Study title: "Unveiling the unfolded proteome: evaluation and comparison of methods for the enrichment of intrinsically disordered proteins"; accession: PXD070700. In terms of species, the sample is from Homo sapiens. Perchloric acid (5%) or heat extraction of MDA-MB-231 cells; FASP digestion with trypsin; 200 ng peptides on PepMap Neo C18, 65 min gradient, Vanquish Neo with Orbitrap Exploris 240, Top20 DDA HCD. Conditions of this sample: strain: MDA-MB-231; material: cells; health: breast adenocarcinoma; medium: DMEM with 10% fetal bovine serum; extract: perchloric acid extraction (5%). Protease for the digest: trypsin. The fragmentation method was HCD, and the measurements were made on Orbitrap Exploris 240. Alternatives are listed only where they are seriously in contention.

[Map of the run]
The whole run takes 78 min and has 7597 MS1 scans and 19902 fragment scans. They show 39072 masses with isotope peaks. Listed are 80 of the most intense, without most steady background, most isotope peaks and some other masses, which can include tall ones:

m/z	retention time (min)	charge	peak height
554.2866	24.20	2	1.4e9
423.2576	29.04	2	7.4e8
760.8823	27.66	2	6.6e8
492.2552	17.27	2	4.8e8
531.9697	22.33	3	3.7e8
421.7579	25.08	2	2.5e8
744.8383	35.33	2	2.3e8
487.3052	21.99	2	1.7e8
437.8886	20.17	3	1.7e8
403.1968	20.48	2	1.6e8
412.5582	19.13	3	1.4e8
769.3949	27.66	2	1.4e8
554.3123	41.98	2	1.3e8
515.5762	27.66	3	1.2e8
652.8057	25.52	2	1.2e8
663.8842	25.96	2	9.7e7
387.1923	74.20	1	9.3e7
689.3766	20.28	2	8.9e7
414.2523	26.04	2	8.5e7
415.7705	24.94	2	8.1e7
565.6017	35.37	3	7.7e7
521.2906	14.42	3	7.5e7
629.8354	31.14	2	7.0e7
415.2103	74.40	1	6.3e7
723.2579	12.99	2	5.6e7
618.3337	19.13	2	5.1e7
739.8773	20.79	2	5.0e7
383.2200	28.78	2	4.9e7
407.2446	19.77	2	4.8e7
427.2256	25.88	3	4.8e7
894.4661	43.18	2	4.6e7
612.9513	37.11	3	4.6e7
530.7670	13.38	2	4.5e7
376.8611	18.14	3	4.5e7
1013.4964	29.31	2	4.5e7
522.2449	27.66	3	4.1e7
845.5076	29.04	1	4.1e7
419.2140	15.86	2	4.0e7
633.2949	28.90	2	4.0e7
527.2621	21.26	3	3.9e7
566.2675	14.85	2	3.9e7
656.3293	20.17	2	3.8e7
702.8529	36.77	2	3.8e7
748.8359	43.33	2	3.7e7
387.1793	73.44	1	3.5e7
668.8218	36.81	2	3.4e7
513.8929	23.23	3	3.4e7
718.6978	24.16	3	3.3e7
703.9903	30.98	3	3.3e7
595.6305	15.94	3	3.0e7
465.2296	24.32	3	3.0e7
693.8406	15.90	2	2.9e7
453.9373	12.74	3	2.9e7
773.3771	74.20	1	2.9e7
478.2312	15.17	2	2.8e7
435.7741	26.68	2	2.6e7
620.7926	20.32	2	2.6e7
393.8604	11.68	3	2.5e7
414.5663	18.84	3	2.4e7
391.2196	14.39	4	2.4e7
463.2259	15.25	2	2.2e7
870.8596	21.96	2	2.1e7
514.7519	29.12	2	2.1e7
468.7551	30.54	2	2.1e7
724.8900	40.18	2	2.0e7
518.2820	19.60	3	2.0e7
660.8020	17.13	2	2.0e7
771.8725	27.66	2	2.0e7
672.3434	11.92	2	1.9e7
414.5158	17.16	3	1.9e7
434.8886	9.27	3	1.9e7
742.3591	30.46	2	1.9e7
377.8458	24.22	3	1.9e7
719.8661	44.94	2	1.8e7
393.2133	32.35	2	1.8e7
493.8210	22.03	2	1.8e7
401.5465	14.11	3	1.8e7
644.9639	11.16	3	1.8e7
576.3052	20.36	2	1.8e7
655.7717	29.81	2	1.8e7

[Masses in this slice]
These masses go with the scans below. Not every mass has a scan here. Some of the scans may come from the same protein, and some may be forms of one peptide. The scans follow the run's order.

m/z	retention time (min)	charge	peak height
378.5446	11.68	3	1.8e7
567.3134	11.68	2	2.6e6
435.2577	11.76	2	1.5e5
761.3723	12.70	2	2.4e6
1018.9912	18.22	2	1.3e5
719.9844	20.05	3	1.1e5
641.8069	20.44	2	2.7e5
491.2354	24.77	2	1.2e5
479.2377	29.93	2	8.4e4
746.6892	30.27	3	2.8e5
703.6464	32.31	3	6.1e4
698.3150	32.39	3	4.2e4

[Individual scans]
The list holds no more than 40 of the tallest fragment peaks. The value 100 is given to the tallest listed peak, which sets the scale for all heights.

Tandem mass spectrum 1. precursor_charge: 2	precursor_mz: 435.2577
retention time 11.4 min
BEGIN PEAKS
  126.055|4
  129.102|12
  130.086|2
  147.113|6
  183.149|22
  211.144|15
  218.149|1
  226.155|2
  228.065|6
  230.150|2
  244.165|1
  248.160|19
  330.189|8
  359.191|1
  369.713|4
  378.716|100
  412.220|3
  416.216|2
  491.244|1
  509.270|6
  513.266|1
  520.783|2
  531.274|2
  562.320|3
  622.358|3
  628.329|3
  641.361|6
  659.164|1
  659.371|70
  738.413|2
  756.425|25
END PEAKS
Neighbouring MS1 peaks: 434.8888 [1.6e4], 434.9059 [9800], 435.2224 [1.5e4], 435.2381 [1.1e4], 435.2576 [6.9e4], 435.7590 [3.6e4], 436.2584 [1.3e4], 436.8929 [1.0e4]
Peak annotations: 147.113 -> y1 | 248.160 -> y2 | 562.320 -> y5 | 659.371 -> y6 | 330.189 -> y6++ | 756.425 -> y7 | 378.716 -> y7++ | 211.144 -> b2 | 622.358 -> b6 | 129.102 -> y1-H2O | 130.086 -> y1-NH3 | 230.150 -> y2-H2O | 359.191 -> y3-H2O | 416.216 -> y4-H2O | 641.361 -> y6-H2O | 738.413 -> y7-H2O | 369.713 -> y7-H2O++ | 183.149 -> a2 | 226.155 -> int. PK | 412.220 -> int. PKGE | 509.270 -> int. PPKGE | 513.266 -> int. PKGET
Potential peptides:
  IPPKGETK, 99%
Source protein: High mobility group protein B1 (HMGB1, P09429) (or a close relative)

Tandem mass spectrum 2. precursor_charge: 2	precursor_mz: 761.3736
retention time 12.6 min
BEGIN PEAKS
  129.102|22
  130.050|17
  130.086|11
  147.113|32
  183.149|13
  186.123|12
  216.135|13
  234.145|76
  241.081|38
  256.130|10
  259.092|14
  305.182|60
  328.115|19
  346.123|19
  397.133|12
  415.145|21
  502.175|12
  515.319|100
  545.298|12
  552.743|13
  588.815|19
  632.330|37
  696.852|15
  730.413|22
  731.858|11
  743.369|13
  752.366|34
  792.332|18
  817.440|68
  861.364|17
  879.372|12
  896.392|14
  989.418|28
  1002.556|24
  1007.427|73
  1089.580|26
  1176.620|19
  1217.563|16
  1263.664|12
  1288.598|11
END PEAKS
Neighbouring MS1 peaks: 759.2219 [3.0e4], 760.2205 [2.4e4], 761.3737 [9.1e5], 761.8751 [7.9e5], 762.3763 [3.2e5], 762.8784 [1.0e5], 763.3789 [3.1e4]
Peak annotations: 147.113 -> y1 | 234.145 -> y2 | 305.182 -> y3 | 216.135 -> b2 | 552.743 -> b9++ | 1217.563 -> b10 | 1288.598 -> b11 | 129.102 -> y1-H2O | 130.086 -> y1-NH3 | 752.366 -> precursor-H2O++
Potential peptides:
  KSAFDM[Oxidation]FNFLASK, 90%
Source protein: Histone-lysine N-methyltransferase 2A (KMT2A, Q03164)

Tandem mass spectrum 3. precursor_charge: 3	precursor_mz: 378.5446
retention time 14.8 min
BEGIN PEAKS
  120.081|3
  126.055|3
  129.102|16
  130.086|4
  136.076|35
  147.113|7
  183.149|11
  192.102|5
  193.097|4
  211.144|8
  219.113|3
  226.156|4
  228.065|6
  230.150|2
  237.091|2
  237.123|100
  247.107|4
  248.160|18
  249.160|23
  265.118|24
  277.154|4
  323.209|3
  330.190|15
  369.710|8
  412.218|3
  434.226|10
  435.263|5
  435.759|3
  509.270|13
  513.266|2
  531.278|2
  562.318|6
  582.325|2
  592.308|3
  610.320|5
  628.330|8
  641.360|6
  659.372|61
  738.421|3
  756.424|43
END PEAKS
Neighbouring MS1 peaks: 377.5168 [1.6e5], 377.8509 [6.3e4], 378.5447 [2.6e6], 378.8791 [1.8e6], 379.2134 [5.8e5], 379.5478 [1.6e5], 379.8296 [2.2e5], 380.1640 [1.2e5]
Compared with scan 1, the neutral mass is about 264.11 Da heavier. Recurring here: scan 1's y1, y2, y5, y6, y6++ and y7.
Peak annotations: 147.113 -> y1 | 248.160 -> y2 | 434.226 -> y4 | 562.318 -> y5 | 659.372 -> y6 | 330.190 -> y6++ | 756.424 -> y7 | 435.263 -> y8++ | 265.118 -> b2 | 129.102 -> y1-H2O | 130.086 -> y1-NH3 | 230.150 -> y2-H2O | 641.360 -> y6-H2O | 738.421 -> y7-H2O | 369.710 -> y7-H2O++ | 247.107 -> b2-H2O | 237.123 -> a2 | 183.149 -> int. IP-CO | 211.144 -> int. IP | 226.156 -> int. PK | 249.160 -> int. YI-CO | 277.154 -> int. YI | 323.209 -> int. PPK | 412.218 -> int. PKGE | 509.270 -> int. PPKGE | 513.266 -> int. PKGET | 610.320 -> int. PPKGET | 136.076 -> Imm-Y
Potential peptides:
  TYIPPKGETK, 99%
Source protein: High mobility group protein B1 (HMGB1, P09429) (or a close relative)

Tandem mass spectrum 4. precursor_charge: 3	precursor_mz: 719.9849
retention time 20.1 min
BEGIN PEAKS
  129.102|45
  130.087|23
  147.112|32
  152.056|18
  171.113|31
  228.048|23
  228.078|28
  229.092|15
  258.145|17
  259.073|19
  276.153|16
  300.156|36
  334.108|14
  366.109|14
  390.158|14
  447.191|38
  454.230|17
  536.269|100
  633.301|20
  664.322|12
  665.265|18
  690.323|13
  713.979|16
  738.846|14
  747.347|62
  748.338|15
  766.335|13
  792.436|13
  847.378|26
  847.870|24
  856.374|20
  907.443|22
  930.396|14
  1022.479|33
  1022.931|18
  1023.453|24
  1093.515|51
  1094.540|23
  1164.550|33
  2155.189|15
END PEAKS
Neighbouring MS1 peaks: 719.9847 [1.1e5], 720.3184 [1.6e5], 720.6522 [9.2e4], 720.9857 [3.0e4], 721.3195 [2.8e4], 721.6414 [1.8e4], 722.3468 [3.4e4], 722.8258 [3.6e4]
Peak annotations: 147.112 -> y1 | 276.153 -> y2 | 536.269 -> y4 | 664.322 -> y5 | 792.436 -> y6 | 907.443 -> y7 | 454.230 -> y7++ | 1022.479 -> y8 | 1093.515 -> y9 | 1164.550 -> y10 | 633.301 -> y11++ | 690.323 -> y12++ | 747.347 -> y13++ | 856.374 -> y14++ | 1022.931 -> y17++ | 171.113 -> b2 | 300.156 -> b3 | 447.191 -> b4 | 665.265 -> b5 | 129.102 -> y1-H2O | 130.087 -> y1-NH3 | 258.145 -> y2-H2O | 738.846 -> y13-NH3++ | 847.378 -> y14-H2O++ | 847.870 -> y14-NH3++ | 930.396 -> b8-CH4SO | 713.979 -> precursor-H2O+++ | 229.092 -> int. NN | 334.108 -> int. GEM[Oxidation] | 366.109 -> int. M[Oxidation]W[Dioxidation]
Potential peptides:
  LGEM[Oxidation]W[Dioxidation]NNTAADDKQPYEK, 90%
Source protein: High mobility group protein B1 (HMGB1, P09429)

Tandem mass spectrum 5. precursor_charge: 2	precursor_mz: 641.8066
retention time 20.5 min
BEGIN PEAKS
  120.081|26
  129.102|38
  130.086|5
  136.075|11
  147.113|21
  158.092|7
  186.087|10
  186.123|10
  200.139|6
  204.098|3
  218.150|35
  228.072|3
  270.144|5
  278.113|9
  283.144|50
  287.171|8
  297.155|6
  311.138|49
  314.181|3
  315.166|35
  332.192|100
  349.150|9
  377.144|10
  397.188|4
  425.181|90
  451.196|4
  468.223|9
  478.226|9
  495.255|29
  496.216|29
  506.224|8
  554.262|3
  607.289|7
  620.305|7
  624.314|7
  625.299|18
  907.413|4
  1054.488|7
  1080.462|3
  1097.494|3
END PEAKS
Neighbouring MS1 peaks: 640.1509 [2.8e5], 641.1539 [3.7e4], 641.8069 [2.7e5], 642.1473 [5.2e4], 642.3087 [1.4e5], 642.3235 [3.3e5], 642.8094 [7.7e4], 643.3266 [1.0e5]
Peak annotations: none made
Potential peptides: no reliable match

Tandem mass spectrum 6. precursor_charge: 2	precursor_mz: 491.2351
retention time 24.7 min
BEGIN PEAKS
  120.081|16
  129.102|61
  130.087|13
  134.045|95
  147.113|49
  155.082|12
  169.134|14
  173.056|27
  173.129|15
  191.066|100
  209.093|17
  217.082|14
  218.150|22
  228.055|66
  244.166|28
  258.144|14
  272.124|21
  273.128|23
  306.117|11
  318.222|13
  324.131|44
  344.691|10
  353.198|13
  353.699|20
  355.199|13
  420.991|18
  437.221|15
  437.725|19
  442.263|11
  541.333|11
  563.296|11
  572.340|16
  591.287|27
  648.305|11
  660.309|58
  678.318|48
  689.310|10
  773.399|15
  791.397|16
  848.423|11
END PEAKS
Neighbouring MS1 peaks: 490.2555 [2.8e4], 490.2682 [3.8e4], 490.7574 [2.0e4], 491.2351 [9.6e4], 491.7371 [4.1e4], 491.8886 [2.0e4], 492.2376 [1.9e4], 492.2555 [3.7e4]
Peak annotations: 134.045 -> y1 | 191.066 -> y2 | 324.131 -> b3 | 591.287 -> b6 | 678.318 -> b7 | 791.397 -> b8 | 848.423 -> b9 | 173.056 -> y2-H2O | 306.117 -> b3-H2O | 660.309 -> b7-H2O | 773.399 -> b8-H2O | 155.082 -> int. PG | 258.144 -> int. GLS | 355.199 -> int. PGLS
Potential peptides:
  GEHPGLSIGD, 99%
Source protein: High mobility group protein B1 (HMGB1, P09429) (or a close relative)

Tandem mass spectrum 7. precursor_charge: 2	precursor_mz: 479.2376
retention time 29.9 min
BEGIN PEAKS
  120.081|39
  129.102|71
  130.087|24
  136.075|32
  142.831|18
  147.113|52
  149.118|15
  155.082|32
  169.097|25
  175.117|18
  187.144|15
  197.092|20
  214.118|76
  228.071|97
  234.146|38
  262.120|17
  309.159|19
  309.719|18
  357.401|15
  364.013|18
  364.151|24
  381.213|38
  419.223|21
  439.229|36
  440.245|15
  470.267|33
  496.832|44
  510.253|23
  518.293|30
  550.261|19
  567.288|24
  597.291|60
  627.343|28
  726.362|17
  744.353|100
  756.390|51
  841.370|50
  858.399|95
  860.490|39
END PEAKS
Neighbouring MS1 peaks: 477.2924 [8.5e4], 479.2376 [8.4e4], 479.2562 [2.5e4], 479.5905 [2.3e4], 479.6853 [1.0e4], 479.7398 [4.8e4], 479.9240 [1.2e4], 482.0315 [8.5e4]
Peak annotations: 147.113 -> y1 | 234.146 -> y2 | 381.213 -> y3 | 510.253 -> y4 | 597.291 -> y5 | 744.353 -> y6 | 858.399 -> y7 | 214.118 -> b2 | 129.102 -> y1-H2O | 130.087 -> y1-NH3 | 841.370 -> y7-NH3 | 197.092 -> b2-NH3 | 262.120 -> int. NF | 364.151 -> int. FSE | 120.081 -> Imm-F
Potential peptides:
  VNFSEFSK, 99%
Source protein: High mobility group protein B1 (HMGB1, P09429)

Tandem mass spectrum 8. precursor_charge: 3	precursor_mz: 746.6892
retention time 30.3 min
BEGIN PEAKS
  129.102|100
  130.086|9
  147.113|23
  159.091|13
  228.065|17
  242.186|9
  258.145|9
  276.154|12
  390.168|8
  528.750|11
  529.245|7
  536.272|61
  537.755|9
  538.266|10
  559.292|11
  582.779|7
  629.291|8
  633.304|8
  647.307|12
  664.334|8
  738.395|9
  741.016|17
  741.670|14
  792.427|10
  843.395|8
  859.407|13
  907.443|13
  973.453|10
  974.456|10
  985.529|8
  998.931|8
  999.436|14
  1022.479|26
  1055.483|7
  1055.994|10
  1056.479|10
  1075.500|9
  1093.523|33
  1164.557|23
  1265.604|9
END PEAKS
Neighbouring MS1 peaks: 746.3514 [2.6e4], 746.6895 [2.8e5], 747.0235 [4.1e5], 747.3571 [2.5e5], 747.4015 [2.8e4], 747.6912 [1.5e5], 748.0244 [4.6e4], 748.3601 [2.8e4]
Against scan 4, this peptide measures about 80.11 Da heavier. The peaks in common include scan 4's y4, y5, y6, y7, y8, y9, y10 and y11++.
Peak annotations: 147.113 -> y1 | 276.154 -> y2 | 536.272 -> y4 | 664.334 -> y5 | 792.427 -> y6 | 907.443 -> y7 | 1022.479 -> y8 | 1093.523 -> y9 | 1164.557 -> y10 | 582.779 -> y10++ | 1265.604 -> y11 | 633.304 -> y11++ | 998.931 -> y17++ | 1055.483 -> y18++ | 242.186 -> b2 | 559.292 -> b5 | 859.407 -> b7 | 973.453 -> b8 | 537.755 -> b9++ | 129.102 -> y1-H2O | 130.086 -> y1-NH3 | 258.145 -> y2-H2O | 647.307 -> y5-NH3 | 1075.500 -> y9-H2O | 1056.479 -> b9-H2O | 528.750 -> b9-H2O++ | 529.245 -> b9-NH3++ | 741.016 -> precursor-NH3+++ | 390.168 -> int. PYE | 159.091 -> Imm-W | 974.456 -> b8 isotope | 999.436 -> y17++ isotope
Potential peptides:
  KLGEMWNNTAADDKQPYEK, 99%
Source protein: High mobility group protein B1 (HMGB1, P09429)

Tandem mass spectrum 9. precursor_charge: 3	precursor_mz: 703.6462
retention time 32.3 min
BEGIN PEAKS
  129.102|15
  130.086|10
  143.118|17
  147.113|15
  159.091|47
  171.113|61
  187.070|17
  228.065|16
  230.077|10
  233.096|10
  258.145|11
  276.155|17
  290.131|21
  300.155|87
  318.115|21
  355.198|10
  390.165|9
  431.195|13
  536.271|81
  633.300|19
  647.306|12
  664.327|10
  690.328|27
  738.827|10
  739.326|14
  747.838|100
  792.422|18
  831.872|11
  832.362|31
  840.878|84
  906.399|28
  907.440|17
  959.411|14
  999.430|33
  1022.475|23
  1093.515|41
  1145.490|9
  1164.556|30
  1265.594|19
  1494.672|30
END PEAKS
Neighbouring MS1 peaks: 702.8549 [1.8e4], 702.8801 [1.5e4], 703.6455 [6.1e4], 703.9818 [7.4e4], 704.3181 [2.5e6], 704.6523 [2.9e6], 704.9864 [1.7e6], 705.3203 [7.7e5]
Relative to scan 4, the neutral mass is about 49.02 Da lighter. Shared peaks include that scan's y5, y6, y7, y8, y9, y10, y11++ and y12++. Shifted by that mass, divided by the ion's charge: scan 4's y14++ to 831.872.
Peak annotations: 147.113 -> y1 | 276.155 -> y2 | 536.271 -> y4 | 664.327 -> y5 | 792.422 -> y6 | 907.440 -> y7 | 1022.475 -> y8 | 1093.515 -> y9 | 1164.556 -> y10 | 1265.594 -> y11 | 633.300 -> y11++ | 690.328 -> y12++ | 738.827 -> y13++ | 831.872 -> y14++ | 171.113 -> b2 | 300.155 -> b3 | 129.102 -> y1-H2O | 130.086 -> y1-NH3 | 258.145 -> y2-H2O | 647.306 -> y5-NH3 | 143.118 -> a2 | 187.070 -> int. GE | 390.165 -> int. PYE | 159.091 -> Imm-W | 739.326 -> y13++ isotope
Potential peptides:
  LGEM[Oxidation]WN[Ammonia-loss]NTAADDKQPYEK, 65%
  LGEM[Oxidation]WNN[Ammonia-loss]TAADDKQPYEK, 10%
  other, 25%
Localization is not certain.
Source protein: High mobility group protein B1 (HMGB1, P09429), if the peptide is right

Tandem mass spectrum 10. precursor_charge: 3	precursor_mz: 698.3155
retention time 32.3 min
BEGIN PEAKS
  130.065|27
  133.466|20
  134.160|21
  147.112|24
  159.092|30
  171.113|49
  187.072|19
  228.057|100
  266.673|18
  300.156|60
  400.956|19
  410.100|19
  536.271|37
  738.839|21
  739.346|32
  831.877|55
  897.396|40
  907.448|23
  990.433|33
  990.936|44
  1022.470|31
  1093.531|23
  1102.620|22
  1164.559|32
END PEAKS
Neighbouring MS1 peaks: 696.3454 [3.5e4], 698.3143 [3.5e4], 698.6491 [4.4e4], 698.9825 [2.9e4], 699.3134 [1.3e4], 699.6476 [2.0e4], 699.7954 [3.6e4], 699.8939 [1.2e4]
Peak annotations: 147.112 -> y1 | 536.271 -> y4 | 907.448 -> y7 | 1022.470 -> y8 | 1093.531 -> y9 | 1164.559 -> y10 | 738.839 -> y13++ | 831.877 -> y14++ | 897.396 -> y15++ | 990.433 -> y17++ | 171.113 -> b2 | 300.156 -> b3 | 187.072 -> int. GE | 159.092 -> Imm-W | 739.346 -> y13++ isotope | 990.936 -> y17++ isotope
Potential peptides:
  LGEMWN[Ammonia-loss]NTAADDKQPYEK, 35%
  LGEMWNN[Ammonia-loss]TAADDKQPYEK, 35%
  other, 30%
Localization is not certain.
Source protein: High mobility group protein B1 (HMGB1, P09429), if the peptide is right

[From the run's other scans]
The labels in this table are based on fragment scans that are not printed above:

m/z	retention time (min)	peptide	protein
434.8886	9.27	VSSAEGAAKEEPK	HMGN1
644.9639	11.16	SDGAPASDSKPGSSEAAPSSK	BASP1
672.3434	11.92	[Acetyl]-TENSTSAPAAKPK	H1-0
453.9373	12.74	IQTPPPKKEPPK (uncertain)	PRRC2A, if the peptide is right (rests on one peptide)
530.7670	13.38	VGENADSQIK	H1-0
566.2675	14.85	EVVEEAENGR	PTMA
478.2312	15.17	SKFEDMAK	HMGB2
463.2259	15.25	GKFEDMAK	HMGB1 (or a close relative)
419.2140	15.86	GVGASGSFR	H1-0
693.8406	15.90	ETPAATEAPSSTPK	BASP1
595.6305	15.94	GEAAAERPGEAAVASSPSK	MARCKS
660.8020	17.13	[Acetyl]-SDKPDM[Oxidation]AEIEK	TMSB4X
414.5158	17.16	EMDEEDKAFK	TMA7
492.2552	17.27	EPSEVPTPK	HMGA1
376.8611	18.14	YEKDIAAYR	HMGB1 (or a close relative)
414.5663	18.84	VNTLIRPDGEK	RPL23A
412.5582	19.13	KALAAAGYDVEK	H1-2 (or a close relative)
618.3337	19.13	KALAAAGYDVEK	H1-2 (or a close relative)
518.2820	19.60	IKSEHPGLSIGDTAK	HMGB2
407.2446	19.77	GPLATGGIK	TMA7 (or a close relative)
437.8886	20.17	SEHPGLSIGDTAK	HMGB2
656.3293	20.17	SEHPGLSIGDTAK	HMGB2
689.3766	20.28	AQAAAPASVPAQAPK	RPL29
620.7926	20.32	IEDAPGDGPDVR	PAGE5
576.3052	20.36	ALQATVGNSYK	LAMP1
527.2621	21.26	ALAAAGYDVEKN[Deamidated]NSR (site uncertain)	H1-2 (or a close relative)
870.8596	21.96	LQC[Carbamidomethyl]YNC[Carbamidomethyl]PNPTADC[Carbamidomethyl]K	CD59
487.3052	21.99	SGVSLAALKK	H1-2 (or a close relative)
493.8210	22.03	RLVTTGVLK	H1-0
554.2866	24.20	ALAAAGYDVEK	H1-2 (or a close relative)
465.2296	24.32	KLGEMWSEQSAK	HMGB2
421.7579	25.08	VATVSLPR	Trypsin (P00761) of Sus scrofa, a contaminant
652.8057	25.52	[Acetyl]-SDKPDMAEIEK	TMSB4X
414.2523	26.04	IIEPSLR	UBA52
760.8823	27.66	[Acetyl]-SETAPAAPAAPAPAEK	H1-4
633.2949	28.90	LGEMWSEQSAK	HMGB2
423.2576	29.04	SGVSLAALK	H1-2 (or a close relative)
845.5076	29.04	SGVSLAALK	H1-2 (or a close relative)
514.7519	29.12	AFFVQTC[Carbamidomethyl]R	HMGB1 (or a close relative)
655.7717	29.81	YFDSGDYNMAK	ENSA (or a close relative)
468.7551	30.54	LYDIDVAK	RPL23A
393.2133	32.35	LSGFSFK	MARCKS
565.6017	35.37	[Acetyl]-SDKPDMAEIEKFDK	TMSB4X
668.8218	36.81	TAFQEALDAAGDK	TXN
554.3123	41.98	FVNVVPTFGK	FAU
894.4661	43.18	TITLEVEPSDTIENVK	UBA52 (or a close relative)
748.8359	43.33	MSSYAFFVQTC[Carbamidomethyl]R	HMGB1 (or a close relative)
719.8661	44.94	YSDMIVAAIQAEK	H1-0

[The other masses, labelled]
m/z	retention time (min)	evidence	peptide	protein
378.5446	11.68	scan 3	TYIPPKGETK	HMGB1 (or a close relative)
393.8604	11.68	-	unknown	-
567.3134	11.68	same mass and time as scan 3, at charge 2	TYIPPKGETK	HMGB1 (or a close relative)
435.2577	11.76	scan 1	IPPKGETK	HMGB1 (or a close relative)
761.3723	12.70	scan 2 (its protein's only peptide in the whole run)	KSAFDM[Oxidation]FNFLASK	KMT2A (rests on one peptide)
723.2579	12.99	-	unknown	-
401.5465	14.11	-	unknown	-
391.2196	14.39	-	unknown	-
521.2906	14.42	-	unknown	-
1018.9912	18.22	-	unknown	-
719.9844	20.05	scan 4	LGEM[Oxidation]W[Dioxidation]NNTAADDKQPYEK	HMGB1
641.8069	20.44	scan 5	unknown	-
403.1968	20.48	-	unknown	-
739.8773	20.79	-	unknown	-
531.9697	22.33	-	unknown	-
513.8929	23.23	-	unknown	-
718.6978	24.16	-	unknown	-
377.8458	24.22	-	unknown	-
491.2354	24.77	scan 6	GEHPGLSIGD	HMGB1 (or a close relative)
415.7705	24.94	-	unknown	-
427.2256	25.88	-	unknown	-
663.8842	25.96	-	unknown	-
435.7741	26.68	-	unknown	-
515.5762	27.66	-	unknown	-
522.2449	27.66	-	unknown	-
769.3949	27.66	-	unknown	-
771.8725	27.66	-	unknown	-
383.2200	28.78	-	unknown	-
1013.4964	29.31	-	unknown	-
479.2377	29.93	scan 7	VNFSEFSK	HMGB1
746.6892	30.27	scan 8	KLGEMWNNTAADDKQPYEK	HMGB1
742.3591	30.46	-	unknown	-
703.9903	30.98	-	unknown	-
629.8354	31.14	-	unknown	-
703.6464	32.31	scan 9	LGEM[Oxidation]WN[Ammonia-loss]NTAADDKQPYEK (uncertain)	HMGB1, if the peptide is right
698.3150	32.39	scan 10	LGEMWN[Ammonia-loss]NTAADDKQPYEK (only a guess)	HMGB1, if the peptide is right
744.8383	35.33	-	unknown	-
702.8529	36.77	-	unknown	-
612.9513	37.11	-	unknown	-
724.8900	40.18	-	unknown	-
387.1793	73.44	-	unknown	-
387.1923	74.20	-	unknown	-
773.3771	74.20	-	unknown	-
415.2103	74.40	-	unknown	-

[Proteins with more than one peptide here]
- Scans 1, 3, 4, 6, 7 and 8: 6 peptides of High mobility group protein B1 (HMGB1, P09429). These scans cover residues 36-43, 77-86, 115-124 and 128-146 of its 215 residues. 3 of the peptides could also come from a close relative. Scans 9 and 10 may belong here too.